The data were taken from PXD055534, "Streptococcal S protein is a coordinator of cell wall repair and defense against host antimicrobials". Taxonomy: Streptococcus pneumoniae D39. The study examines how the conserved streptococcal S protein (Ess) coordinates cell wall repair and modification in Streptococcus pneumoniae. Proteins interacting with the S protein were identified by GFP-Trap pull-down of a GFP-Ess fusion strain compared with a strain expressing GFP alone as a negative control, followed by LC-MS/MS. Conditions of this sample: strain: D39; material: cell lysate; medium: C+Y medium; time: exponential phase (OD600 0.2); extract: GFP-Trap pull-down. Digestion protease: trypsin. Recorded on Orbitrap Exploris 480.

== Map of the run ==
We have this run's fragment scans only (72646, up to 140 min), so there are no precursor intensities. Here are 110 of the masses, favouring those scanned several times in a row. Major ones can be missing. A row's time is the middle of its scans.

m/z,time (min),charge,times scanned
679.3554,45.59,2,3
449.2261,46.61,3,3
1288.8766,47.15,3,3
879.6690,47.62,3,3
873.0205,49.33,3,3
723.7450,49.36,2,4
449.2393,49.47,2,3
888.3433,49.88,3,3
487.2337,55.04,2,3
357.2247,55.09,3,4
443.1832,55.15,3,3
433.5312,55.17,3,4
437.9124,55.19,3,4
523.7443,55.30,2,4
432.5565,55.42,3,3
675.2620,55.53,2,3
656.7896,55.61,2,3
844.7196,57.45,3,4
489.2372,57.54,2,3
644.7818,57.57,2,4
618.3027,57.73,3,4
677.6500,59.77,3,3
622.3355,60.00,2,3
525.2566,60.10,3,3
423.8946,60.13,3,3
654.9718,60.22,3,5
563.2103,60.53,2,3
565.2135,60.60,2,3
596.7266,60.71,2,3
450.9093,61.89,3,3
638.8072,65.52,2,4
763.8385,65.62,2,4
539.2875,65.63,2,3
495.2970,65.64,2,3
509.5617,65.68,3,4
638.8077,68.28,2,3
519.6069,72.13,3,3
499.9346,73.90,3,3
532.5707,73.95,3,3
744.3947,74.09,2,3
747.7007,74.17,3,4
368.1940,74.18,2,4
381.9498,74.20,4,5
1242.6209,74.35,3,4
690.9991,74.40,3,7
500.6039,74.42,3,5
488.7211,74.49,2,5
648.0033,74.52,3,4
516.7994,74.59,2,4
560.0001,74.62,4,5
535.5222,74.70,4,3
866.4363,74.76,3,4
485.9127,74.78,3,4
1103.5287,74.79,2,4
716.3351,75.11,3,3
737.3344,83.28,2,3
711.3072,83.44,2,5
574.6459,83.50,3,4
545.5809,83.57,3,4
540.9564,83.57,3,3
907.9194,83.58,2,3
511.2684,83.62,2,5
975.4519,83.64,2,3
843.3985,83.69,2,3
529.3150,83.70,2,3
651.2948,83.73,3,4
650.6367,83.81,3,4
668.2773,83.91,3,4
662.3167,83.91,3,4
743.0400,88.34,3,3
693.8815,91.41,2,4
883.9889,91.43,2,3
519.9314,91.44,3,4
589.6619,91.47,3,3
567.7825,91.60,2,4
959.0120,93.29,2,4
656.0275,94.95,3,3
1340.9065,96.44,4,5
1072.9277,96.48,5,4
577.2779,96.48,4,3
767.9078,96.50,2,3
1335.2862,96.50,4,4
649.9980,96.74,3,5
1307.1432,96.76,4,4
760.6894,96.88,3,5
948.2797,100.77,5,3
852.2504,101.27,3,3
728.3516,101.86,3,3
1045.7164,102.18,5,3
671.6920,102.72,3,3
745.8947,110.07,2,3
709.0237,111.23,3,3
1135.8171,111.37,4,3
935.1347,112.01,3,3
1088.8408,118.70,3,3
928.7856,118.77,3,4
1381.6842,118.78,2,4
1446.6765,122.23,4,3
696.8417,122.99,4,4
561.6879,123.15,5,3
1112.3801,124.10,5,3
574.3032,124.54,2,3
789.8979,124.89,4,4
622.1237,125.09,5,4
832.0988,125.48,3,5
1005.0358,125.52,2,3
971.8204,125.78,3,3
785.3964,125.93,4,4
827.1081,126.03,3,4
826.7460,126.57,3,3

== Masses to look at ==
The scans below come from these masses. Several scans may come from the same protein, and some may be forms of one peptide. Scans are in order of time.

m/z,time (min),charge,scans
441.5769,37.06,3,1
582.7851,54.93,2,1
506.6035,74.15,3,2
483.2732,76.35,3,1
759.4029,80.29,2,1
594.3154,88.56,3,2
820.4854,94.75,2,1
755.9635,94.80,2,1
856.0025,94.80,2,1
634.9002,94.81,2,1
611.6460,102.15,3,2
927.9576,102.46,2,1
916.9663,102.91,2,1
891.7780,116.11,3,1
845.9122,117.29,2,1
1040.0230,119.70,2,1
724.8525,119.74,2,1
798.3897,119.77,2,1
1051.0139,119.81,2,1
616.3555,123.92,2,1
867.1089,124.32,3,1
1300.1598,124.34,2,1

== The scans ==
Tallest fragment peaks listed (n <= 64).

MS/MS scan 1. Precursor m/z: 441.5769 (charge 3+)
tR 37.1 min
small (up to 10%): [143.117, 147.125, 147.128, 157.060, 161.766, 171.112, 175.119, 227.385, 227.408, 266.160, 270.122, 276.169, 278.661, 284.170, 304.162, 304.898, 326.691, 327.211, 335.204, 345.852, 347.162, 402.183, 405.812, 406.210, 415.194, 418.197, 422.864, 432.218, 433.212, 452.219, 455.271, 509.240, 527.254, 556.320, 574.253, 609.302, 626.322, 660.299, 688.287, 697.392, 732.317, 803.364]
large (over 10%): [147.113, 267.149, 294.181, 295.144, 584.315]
What each peak is:
m/z 143.117: a2
m/z 147.113: y1
m/z 171.112: b2
m/z 266.160: y2-18
m/z 284.170: y2
m/z 327.211: b3
m/z 455.271: b4
m/z 509.240: y4-18
m/z 527.254: y4
m/z 556.320: a5
m/z 584.315: b5
m/z 609.302: y5-17
m/z 626.322: y5
m/z 697.392: b6
Proposed peptides: {"GIRQEIVENHK": "99%"}
From: site-specific DNA-methyltransferase (adenine-specific) (SPD_0782, A0A0H2ZMF0)

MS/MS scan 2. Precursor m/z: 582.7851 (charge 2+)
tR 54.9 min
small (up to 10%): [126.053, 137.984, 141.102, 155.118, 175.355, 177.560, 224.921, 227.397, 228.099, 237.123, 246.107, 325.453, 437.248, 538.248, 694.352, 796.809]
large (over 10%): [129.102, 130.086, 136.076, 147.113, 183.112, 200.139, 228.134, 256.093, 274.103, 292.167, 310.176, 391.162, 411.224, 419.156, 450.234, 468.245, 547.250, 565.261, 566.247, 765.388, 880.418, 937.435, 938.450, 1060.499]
What each peak is:
m/z 136.076: immonium Y
m/z 200.139: a2
m/z 228.134: b2
m/z 437.248: y3
m/z 694.352: y5
m/z 765.388: y6
m/z 880.418: y7
m/z 937.435: y8
Proposed peptides: {"NIGDAQEVYR": "99%"}
From: site-specific DNA-methyltransferase (adenine-specific) (SPD_0782, A0A0H2ZMF0)

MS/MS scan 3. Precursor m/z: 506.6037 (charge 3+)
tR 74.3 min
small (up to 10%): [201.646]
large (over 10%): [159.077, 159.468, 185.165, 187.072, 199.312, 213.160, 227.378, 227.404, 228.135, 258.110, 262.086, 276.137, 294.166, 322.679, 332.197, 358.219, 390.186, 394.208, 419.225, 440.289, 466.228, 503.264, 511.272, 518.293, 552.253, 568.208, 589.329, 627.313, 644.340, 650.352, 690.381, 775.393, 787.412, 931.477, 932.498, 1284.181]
What each peak is:
m/z 159.077: internal GE-28
m/z 185.165: a2
m/z 187.072: internal GE
m/z 213.160: b2
m/z 228.135: internal LN
m/z 258.110: internal GEA
m/z 262.086: internal NM[Oxidation]
m/z 332.197: y3
m/z 419.225: y4
m/z 440.289: b4
m/z 518.293: y5
m/z 589.329: y6
m/z 627.313: b6-17
m/z 644.340: b6
m/z 775.393: y8
m/z 931.477: y10
Proposed peptides: {"IVLNM[Oxidation]GVGEAVSNAK": "99%"}
From: Large ribosomal subunit protein uL5 (rplE, Q04MM4)

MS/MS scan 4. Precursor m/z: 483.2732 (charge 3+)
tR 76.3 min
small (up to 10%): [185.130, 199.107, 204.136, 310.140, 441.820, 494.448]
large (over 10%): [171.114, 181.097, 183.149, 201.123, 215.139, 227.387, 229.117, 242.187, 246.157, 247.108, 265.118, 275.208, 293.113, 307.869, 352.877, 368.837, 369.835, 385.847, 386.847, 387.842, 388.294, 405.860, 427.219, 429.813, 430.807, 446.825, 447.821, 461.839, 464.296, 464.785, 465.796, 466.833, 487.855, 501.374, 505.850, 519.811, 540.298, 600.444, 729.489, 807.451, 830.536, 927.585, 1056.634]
What each peak is:
m/z 201.123: a2
m/z 229.117: b2
m/z 275.208: y2
m/z 388.294: y3
m/z 427.219: internal PTEV
m/z 464.296: y8^2
m/z 501.374: y4
m/z 519.811: y9-18^2
m/z 600.444: y5
m/z 729.489: y6
m/z 830.536: y7
m/z 927.585: y8
m/z 1056.634: y9
Proposed peptides: {"VEYEPTEVILKK": "99%"}
From: site-specific DNA-methyltransferase (adenine-specific) (SPD_0782, A0A0H2ZMF0)

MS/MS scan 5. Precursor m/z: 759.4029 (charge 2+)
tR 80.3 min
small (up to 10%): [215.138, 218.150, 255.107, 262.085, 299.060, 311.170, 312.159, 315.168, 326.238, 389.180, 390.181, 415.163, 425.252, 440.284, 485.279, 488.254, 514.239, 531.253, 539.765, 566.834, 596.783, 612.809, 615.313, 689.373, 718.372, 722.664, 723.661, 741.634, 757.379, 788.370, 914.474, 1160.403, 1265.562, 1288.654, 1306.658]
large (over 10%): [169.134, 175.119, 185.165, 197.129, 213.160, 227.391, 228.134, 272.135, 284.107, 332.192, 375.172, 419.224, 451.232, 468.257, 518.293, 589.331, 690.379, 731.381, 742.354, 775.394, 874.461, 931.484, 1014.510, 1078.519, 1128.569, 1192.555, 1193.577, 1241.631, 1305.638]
The same neutral mass as scan 3, in a different charge state, but 6 min later. Recurring here: that scan's b2, b4, y3, y4, y5, y6, y8 and y10.
What each peak is:
m/z 185.165: a2
m/z 213.160: b2
m/z 218.150: y2
m/z 228.134: internal LN
m/z 262.085: internal NM[Oxidation]
m/z 315.168: y3-17
m/z 326.238: b3
m/z 332.192: y3
m/z 375.172: internal LNM[Oxidation]
m/z 419.224: y4
m/z 440.284: b4
m/z 518.293: y5
m/z 531.253: y11-17^2
m/z 539.765: y11^2
m/z 589.331: y6
m/z 596.783: y12^2
m/z 718.372: y7
m/z 757.379: y8-18
m/z 775.394: y8
m/z 874.461: y9
m/z 931.484: y10
m/z 1078.519: y11
m/z 1128.569: y12-64
m/z 1192.555: y12
m/z 1305.638: y13
Proposed peptides: {"IVLNM[Oxidation]GVGEAVSNAK": "99%"}
From: Large ribosomal subunit protein uL5 (rplE, Q04MM4)

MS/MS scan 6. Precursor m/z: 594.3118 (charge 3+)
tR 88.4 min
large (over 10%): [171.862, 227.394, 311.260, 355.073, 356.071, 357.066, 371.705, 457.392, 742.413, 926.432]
What each peak is:
m/z 371.705: y6^2
m/z 742.413: y6
m/z 926.432: b8
Proposed peptides: {"RQPISDNDIPDIIER": "60%"}
From: site-specific DNA-methyltransferase (adenine-specific) (SPD_0782, A0A0H2ZMF0), if the peptide is right

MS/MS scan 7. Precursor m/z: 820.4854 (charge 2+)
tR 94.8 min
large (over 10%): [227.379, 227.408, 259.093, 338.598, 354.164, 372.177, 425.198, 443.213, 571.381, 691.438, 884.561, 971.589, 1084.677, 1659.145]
What each peak is:
m/z 259.093: b2
m/z 354.164: b3-18
m/z 372.177: b3
m/z 425.198: b4-18
m/z 443.213: b4
m/z 571.381: y5
m/z 691.438: y13^2
m/z 884.561: y8
m/z 971.589: y9
m/z 1084.677: y10
Proposed peptides: {"EELALISGQKPLITK": "99%"}
From: Large ribosomal subunit protein uL5 (rplE, Q04MM4)

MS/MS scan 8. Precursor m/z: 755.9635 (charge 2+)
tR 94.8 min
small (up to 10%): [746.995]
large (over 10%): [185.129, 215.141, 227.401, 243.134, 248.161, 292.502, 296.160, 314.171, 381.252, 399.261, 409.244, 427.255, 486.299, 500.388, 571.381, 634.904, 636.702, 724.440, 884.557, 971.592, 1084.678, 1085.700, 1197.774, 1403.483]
Relative to scan 7, the neutral mass is about 129.04 Da lighter. Shared peaks include scan 7's y5, y8, y9 and y10. Moved by the same mass: that scan's b3 to 243.134 (b2 here), b4 to 314.171 (b3 here).
What each peak is:
m/z 185.129: internal LA
m/z 215.141: a2
m/z 243.134: b2
m/z 248.161: y2
m/z 296.160: b3-18
m/z 314.171: b3
m/z 399.261: a4
m/z 409.244: b4-18
m/z 427.255: b4
m/z 486.299: y9^2
m/z 571.381: y5
m/z 634.904: y12^2
m/z 884.557: y8
m/z 971.592: y9
m/z 1084.678: y10
Proposed peptides: {"ELALISGQKPLITK": "99%"}
From: Large ribosomal subunit protein uL5 (rplE, Q04MM4)

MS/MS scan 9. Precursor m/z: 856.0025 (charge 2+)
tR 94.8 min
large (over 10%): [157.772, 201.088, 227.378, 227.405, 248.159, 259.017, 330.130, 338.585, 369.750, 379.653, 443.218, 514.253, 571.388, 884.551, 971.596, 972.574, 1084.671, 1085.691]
Relative to scan 7, the neutral mass is about 71.03 Da heavier. Shared peaks include scan 7's y5, y8, y9 and y10. Shifted by that mass: that scan's b2 to 330.130 (b3 here), b3 to 443.218 (b4 here), b4 to 514.253 (b5 here).
What each peak is:
m/z 201.088: b2
m/z 248.159: y2
m/z 330.130: b3
m/z 443.218: b4
m/z 514.253: b5
m/z 571.388: y5
m/z 884.551: y8
m/z 971.596: y9
m/z 1084.671: y10
Proposed peptides: {"AEELALISGQKPLITK": "99%"}
From: Large ribosomal subunit protein uL5 (rplE, Q04MM4)

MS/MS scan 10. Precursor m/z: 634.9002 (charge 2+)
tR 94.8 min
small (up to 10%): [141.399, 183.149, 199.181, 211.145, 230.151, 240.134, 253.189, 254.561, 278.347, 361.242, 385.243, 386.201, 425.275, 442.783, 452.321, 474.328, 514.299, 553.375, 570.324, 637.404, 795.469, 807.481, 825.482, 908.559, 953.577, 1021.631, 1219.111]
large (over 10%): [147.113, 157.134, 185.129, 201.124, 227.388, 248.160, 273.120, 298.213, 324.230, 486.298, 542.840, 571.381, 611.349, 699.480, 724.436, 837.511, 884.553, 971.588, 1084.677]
Against scan 8, this peptide measures about 242.13 Da lighter. Recurring here: that scan's y2, y5, y8, y9, y9^2 and y10. Moved by the same mass: that scan's b4 to 185.129 (b2 here).
What each peak is:
m/z 147.113: y1
m/z 157.134: a2
m/z 183.149: internal PL-28
m/z 185.129: b2
m/z 201.124: internal IS
m/z 211.145: internal PL
m/z 230.151: y2-18
m/z 248.160: y2
m/z 273.120: internal SGQ
m/z 298.213: b3
m/z 324.230: internal PLI
m/z 361.242: y3
m/z 385.243: b4
m/z 386.201: internal ISGQ
m/z 425.275: internal PLIT
m/z 442.783: y8^2
m/z 452.321: internal KPLI
m/z 474.328: y4
m/z 486.298: y9^2
m/z 542.840: y10^2
m/z 553.375: y5-18
m/z 570.324: b6
m/z 571.381: y5
m/z 699.480: y6
m/z 795.469: b8
m/z 884.553: y8
m/z 908.559: b9
m/z 953.577: y9-18
m/z 971.588: y9
m/z 1021.631: b10
m/z 1084.677: y10
Proposed peptides: {"ALISGQKPLITK": "99%"}
From: Large ribosomal subunit protein uL5 (rplE, Q04MM4)

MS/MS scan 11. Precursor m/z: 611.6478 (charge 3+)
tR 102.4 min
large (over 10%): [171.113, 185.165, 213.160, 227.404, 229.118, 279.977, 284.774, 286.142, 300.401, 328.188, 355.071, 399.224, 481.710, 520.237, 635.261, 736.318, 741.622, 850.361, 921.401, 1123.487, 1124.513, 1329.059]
What each peak is:
m/z 171.113: b2
m/z 185.165: internal IV-28
m/z 213.160: internal IV
m/z 229.118: internal LD
m/z 286.142: b3
m/z 328.188: internal DIV
m/z 399.224: b4
m/z 520.237: y4
m/z 635.261: y5
m/z 736.318: y6
m/z 850.361: y7
m/z 921.401: y8
m/z 1123.487: y10
Proposed peptides: {"GLDIVIVTTANTDEESR": "99%"}
From: Large ribosomal subunit protein uL5 (rplE, Q04MM4)

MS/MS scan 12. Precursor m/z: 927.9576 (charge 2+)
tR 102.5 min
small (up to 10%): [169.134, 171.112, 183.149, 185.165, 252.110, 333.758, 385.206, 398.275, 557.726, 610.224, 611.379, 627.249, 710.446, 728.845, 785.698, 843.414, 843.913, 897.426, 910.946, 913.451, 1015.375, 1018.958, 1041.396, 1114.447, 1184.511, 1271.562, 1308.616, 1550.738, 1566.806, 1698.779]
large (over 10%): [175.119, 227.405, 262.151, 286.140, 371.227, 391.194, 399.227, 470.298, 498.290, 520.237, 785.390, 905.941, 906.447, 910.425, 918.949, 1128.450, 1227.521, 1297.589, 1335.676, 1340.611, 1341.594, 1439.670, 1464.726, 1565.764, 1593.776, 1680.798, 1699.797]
Against scan 11, this peptide measures about 21.98 Da heavier. Recurring here: scan 11's b2, b3, b4 and y4.
What each peak is:
m/z 171.112: b2
m/z 175.119: y1
m/z 262.151: y2
m/z 286.140: b3
m/z 371.227: a4
m/z 391.194: y3
m/z 399.227: b4
m/z 470.298: a5
m/z 498.290: b5
m/z 520.237: y4
m/z 611.379: b6
m/z 710.446: b7
m/z 728.845: y13^2
m/z 785.390: y14^2
m/z 918.949: parent-18^2
m/z 1128.450: y10-17
m/z 1227.521: y11-17
m/z 1335.676: b13
m/z 1340.611: y12-17
m/z 1439.670: y13-17
m/z 1464.726: b14
m/z 1565.764: a15
m/z 1593.776: b15
m/z 1680.798: b16
Proposed peptides: {"GLDIVIVTTANTDEESR and a sodium ion in place of a proton (+21.982 Da), position not fixed by the fragments": "90%"}
From: Large ribosomal subunit protein uL5 (rplE, Q04MM4)

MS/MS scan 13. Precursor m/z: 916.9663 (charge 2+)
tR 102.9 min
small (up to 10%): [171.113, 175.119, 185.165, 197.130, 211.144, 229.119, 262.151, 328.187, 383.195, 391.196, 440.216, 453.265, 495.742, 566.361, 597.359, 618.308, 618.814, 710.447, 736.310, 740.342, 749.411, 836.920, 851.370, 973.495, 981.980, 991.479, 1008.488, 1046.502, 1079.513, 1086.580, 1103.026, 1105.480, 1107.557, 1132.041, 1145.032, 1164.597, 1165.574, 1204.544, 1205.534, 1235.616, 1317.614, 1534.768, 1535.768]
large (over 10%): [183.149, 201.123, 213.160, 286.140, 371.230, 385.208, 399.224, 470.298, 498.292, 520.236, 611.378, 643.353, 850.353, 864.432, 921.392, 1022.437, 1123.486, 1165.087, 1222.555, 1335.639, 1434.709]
The same neutral mass as scan 11, in a different charge state. The peaks in common include scan 11's b2, b3, b4, y4, y6, y7, y8 and y10.
What each peak is:
m/z 171.113: b2
m/z 175.119: y1
m/z 185.165: internal IV-28
m/z 201.123: internal VT
m/z 213.160: internal IV
m/z 229.119: internal LD
m/z 262.151: y2
m/z 286.140: b3
m/z 328.187: internal DIV
m/z 371.230: a4
m/z 391.196: y3
m/z 399.224: b4
m/z 470.298: a5
m/z 498.292: b5
m/z 520.236: y4
m/z 611.378: b6
m/z 710.447: b7
m/z 736.310: y6
m/z 850.353: y7
m/z 921.392: y8
m/z 1022.437: y9
m/z 1105.480: y10-18
m/z 1123.486: y10
m/z 1204.544: y11-18
m/z 1205.534: y11-17
m/z 1222.555: y11
m/z 1335.639: y12
m/z 1434.709: y13
Proposed peptides: {"GLDIVIVTTANTDEESR": "99%"}
From: Large ribosomal subunit protein uL5 (rplE, Q04MM4)

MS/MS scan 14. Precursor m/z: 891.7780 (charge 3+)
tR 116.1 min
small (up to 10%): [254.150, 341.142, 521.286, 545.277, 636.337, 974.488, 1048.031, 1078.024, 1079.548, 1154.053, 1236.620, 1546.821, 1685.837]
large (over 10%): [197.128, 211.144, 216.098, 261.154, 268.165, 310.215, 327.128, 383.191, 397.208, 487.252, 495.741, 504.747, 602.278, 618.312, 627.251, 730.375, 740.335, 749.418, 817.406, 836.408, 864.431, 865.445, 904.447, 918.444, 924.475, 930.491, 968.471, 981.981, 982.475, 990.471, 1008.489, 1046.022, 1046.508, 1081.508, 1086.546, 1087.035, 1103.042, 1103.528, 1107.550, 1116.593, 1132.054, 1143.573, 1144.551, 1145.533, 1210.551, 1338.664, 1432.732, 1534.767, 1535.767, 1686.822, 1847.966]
What each peak is:
m/z 261.154: y2
m/z 327.128: b3-18
m/z 817.406: y14-18^2
m/z 924.475: y16^2
m/z 1081.508: y9
m/z 1210.551: y10
m/z 1338.664: y11
m/z 1847.966: y16
Proposed peptides: {"TDQSFFVPVAEIKENDYDLSINK selected as M+1": "60%"}
From: site-specific DNA-methyltransferase (adenine-specific) (SPD_0782, A0A0H2ZMF0), if the peptide is right

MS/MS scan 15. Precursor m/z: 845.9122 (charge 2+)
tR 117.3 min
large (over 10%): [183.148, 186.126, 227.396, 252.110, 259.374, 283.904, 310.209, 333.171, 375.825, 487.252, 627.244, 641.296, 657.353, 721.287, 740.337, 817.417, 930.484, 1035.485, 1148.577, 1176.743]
What each peak is: no assignments
Proposed peptides: unknown

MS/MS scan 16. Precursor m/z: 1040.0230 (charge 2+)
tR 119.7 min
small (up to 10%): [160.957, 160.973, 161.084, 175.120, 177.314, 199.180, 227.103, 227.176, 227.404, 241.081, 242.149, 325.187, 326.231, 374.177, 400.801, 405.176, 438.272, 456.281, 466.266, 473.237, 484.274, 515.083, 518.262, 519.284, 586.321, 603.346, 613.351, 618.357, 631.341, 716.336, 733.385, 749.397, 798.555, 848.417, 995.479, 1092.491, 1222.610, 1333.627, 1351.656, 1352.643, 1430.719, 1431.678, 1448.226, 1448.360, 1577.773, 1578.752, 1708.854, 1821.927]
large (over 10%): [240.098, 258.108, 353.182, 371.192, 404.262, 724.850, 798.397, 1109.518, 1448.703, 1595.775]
What each peak is:
m/z 175.120: y1
m/z 199.180: internal LI-28
m/z 227.103: internal PE
m/z 227.176: internal LI
m/z 240.098: b2-18
m/z 241.081: b2-17
m/z 242.149: internal QL
m/z 258.108: b2
m/z 353.182: b3-18
m/z 371.192: b3
m/z 404.262: y3
m/z 456.281: a4
m/z 466.266: b4-18
m/z 484.274: b4
m/z 519.284: y4
m/z 618.357: y5
m/z 631.341: b5
m/z 716.336: y12-17^2
m/z 724.850: y12^2
m/z 733.385: y6
m/z 798.397: y13^2
m/z 848.417: y7
m/z 995.479: y8
m/z 1092.491: y9-17
m/z 1109.518: y9
m/z 1222.610: y10
m/z 1333.627: y11-18
m/z 1351.656: y11
m/z 1430.719: y12-18
m/z 1431.678: y12-17
m/z 1448.703: y12
m/z 1577.773: y13-18
m/z 1578.752: y13-17
m/z 1595.775: y13
m/z 1708.854: y14
m/z 1821.927: y15
Proposed peptides: {"EQLIFPEINFDDVDKTR": "99%"}
From: Large ribosomal subunit protein uL5 (rplE, Q04MM4)

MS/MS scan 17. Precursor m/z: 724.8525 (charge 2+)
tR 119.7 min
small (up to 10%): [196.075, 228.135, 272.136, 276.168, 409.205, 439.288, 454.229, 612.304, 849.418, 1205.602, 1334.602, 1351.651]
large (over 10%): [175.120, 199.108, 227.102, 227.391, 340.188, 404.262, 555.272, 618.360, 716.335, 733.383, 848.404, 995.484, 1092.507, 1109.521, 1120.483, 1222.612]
Compared with scan 16, the neutral mass is about 630.34 Da lighter. Recurring here: scan 16's y3, y5, y6, y7, y8, y9, y10 and y11.
What each peak is:
m/z 175.120: y1
m/z 199.108: a2
m/z 227.102: b2
m/z 228.135: internal IN
m/z 276.168: y2
m/z 340.188: b3
m/z 404.262: y3
m/z 454.229: b4
m/z 555.272: y9^2
m/z 618.360: y5
m/z 716.335: b6
m/z 733.383: y6
m/z 848.404: y7
m/z 995.484: y8
m/z 1092.507: y9-17
m/z 1109.521: y9
m/z 1205.602: y10-17
m/z 1222.612: y10
m/z 1334.602: y11-17
m/z 1351.651: y11
Proposed peptides: {"PEINFDDVDKTR": "99%"}
From: Large ribosomal subunit protein uL5 (rplE, Q04MM4)

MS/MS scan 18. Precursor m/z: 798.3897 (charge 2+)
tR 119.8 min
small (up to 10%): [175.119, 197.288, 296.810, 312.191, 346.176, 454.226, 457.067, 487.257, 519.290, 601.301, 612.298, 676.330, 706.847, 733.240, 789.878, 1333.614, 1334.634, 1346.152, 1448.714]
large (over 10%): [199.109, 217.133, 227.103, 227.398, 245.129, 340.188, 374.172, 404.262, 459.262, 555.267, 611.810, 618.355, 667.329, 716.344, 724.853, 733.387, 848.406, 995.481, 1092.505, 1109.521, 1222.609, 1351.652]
Against scan 17, this peptide measures about 147.07 Da heavier. Recurring here: scan 17's y5, y6, y7, y8, y9, y9^2, y10 and y11. Moved by the same mass: that scan's b2 to 374.172 (b3 here), b3 to 487.257 (b4 here), b4 to 601.301 (b5 here).
What each peak is:
m/z 175.119: y1
m/z 199.109: internal PE-28
m/z 217.133: a2
m/z 227.103: internal PE
m/z 245.129: b2
m/z 340.188: internal PEI
m/z 346.176: a3
m/z 374.172: b3
m/z 404.262: y3
m/z 459.262: a4
m/z 487.257: b4
m/z 519.290: y4
m/z 555.267: y9^2
m/z 601.301: b5
m/z 611.810: y10^2
m/z 618.355: y5
m/z 667.329: y11-18^2
m/z 676.330: y11^2
m/z 724.853: y12^2
m/z 733.387: y6
m/z 789.878: parent-17^2
m/z 848.406: y7
m/z 995.481: y8
m/z 1092.505: y9-17
m/z 1109.521: y9
m/z 1222.609: y10
m/z 1334.634: y11-17
m/z 1351.652: y11
m/z 1448.714: y12
Proposed peptides: {"FPEINFDDVDKTR": "99%"}
From: Large ribosomal subunit protein uL5 (rplE, Q04MM4)

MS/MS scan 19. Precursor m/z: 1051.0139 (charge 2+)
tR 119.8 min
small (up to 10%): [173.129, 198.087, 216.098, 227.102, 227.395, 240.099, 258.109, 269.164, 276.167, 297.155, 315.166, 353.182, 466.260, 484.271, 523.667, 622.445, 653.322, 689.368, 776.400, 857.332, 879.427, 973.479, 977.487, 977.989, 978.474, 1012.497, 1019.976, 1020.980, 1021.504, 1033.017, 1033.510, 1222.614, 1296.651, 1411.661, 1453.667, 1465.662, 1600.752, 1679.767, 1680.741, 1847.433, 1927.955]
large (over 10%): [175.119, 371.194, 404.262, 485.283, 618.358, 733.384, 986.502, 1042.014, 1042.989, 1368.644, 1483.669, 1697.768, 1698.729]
Compared with scan 16, the neutral mass is about 21.98 Da heavier. The peaks in common include that scan's b2, b3, b4, y1, y3, y5, y6 and y10.
What each peak is:
m/z 175.119: y1
m/z 240.099: b2-18
m/z 258.109: b2
m/z 276.167: y2
m/z 353.182: b3-18
m/z 371.194: b3
m/z 404.262: y3
m/z 484.271: b4
m/z 618.358: y5
m/z 733.384: y6
m/z 879.427: b7
m/z 977.989: y16-17^2
m/z 986.502: y16^2
m/z 1042.014: parent-18^2
m/z 1222.614: y10
m/z 1368.644: b11
m/z 1453.667: y12-17
m/z 1465.662: b12-18
m/z 1483.669: b12
m/z 1679.767: b14-18
m/z 1680.741: b14-17
m/z 1697.768: b14
Proposed peptides: {"EQLIFPEINFDDVDKTR, carrying a sodium ion in place of a proton (+21.982 Da) at an undetermined site": "90%"}
From: Large ribosomal subunit protein uL5 (rplE, Q04MM4)

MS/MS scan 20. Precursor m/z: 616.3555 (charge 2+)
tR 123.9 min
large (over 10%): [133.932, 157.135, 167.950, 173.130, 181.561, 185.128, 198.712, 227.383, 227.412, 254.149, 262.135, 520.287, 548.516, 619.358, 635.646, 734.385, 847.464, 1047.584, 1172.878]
What each peak is:
m/z 157.135: a2
m/z 185.128: b2
m/z 254.149: b3-18
m/z 520.287: y4
m/z 619.358: y5
m/z 734.385: y6
m/z 847.464: y7
m/z 1047.584: y9
Proposed peptides: {"AISILDVFPTR": "99%"}
From: site-specific DNA-methyltransferase (adenine-specific) (SPD_0782, A0A0H2ZMF0)

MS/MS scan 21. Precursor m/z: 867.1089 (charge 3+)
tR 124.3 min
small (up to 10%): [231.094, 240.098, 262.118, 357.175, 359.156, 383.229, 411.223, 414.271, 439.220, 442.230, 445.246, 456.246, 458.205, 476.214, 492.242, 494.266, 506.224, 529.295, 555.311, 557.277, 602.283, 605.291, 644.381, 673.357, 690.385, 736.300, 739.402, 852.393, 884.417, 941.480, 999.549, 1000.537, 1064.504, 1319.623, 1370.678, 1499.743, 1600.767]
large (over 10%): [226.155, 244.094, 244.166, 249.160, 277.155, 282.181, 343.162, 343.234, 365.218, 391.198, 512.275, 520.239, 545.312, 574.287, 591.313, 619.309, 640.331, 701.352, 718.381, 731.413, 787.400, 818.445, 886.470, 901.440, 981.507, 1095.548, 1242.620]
What each peak is:
m/z 226.155: y2-18
m/z 244.094: internal NE
m/z 244.166: y2
m/z 249.160: a2
m/z 262.118: internal FN
m/z 277.155: b2
m/z 282.181: internal PAL
m/z 343.162: internal NEV
m/z 343.234: y3
m/z 357.175: internal LNE
m/z 359.156: internal TEQ
m/z 383.229: internal PALT
m/z 391.198: b3
m/z 414.271: y4
m/z 442.230: internal NEVV
m/z 456.246: internal LNEV
m/z 492.242: a4
m/z 506.224: internal TEQF
m/z 512.275: internal PALTE
m/z 520.239: b4
m/z 545.312: y5
m/z 591.313: a5
m/z 602.283: b5-17
m/z 619.309: b5
m/z 640.331: internal PALTEQ
m/z 644.381: y6
m/z 690.385: a6
m/z 701.352: b6-17
m/z 718.381: b6
m/z 731.413: y7
m/z 818.445: y8
m/z 886.470: b8
m/z 941.480: y17^2
m/z 981.507: y9
m/z 999.549: b9
m/z 1095.548: y10
m/z 1242.620: y11
m/z 1370.678: y12
m/z 1600.767: y14
Proposed peptides: {"YLNEVVPALTEQFNYSSVMAVPK": "99%"}
From: Large ribosomal subunit protein uL5 (rplE, Q04MM4)

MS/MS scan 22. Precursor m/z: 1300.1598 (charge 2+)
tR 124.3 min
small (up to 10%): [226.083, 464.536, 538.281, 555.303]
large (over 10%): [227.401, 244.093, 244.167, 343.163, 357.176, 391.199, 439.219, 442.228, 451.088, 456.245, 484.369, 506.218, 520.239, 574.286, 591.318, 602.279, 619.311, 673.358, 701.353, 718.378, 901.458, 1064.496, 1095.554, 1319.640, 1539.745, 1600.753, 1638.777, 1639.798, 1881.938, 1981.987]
Same neutral mass as scan 21, in a different charge state and at about the same time. Shared peaks include that scan's b3, b4, b5, b6, y2, y10 and y14.
What each peak is:
m/z 226.083: internal NE-18
m/z 244.093: internal NE
m/z 244.167: y2
m/z 343.163: internal NEV
m/z 357.176: internal LNE
m/z 391.199: b3
m/z 442.228: internal NEVV
m/z 456.245: internal LNEV
m/z 520.239: b4
m/z 591.318: a5
m/z 602.279: b5-17
m/z 619.311: b5
m/z 701.353: b6-17
m/z 718.378: b6
m/z 1095.554: y10
m/z 1600.753: y14
m/z 1881.938: y17
Proposed peptides: {"YLNEVVPALTEQFNYSSVMAVPK": "90%"}
From: Large ribosomal subunit protein uL5 (rplE, Q04MM4)

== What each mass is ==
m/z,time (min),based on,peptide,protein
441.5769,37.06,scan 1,GIRQEIVENHK,site-specific DNA-methyltransferase (adenine-specific) (A0A0H2ZMF0)
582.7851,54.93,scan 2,NIGDAQEVYR,site-specific DNA-methyltransferase (adenine-specific) (A0A0H2ZMF0)
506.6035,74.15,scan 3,IVLNM[Oxidation]GVGEAVSNAK,rplE
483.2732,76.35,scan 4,VEYEPTEVILKK,site-specific DNA-methyltransferase (adenine-specific) (A0A0H2ZMF0)
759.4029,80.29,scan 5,IVLNM[Oxidation]GVGEAVSNAK,rplE
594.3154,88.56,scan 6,RQPISDNDIPDIIER (uncertain),"site-specific DNA-methyltransferase (adenine-specific) (A0A0H2ZMF0), if the peptide is right"
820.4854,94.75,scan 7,EELALISGQKPLITK,rplE
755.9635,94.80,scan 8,ELALISGQKPLITK,rplE
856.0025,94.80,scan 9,AEELALISGQKPLITK,rplE
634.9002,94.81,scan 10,ALISGQKPLITK,rplE
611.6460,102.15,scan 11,GLDIVIVTTANTDEESR,rplE
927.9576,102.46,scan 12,GLDIVIVTTANTDEESR with a sodium ion in place of a proton (+21.982 Da); the site is not settled,rplE
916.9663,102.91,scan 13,GLDIVIVTTANTDEESR,rplE
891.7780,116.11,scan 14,TDQSFFVPVAEIKENDYDLSINK selected as M+1 (uncertain),"site-specific DNA-methyltransferase (adenine-specific) (A0A0H2ZMF0), if the peptide is right"
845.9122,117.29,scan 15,unknown,-
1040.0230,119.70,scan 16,EQLIFPEINFDDVDKTR,rplE
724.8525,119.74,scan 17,PEINFDDVDKTR,rplE
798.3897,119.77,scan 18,FPEINFDDVDKTR,rplE
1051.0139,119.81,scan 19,"EQLIFPEINFDDVDKTR and a sodium ion in place of a proton (+21.982 Da), position not fixed by the fragments",rplE
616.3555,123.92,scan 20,AISILDVFPTR,site-specific DNA-methyltransferase (adenine-specific) (A0A0H2ZMF0)
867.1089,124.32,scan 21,YLNEVVPALTEQFNYSSVMAVPK,rplE
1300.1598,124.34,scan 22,YLNEVVPALTEQFNYSSVMAVPK,rplE

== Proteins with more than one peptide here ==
- Scans 1, 2, 4 and 20: 4 peptides of site-specific DNA-methyltransferase (adenine-specific) (SPD_0782, A0A0H2ZMF0). These scans cover residues 77-86, 128-138, 346-356 and 466-477 of its 497 residues. Scans 6 and 14 may belong here too.
- Scans 3, 5, 7, 8, 9, 10, 11, 12, 13, 16, 17, 18, 19, 21 and 22: 10 peptides of Large ribosomal subunit protein uL5 (rplE, Q04MM4). These scans cover residues 9-31, 35-49, 55-70 and 135-168 of its 180 residues.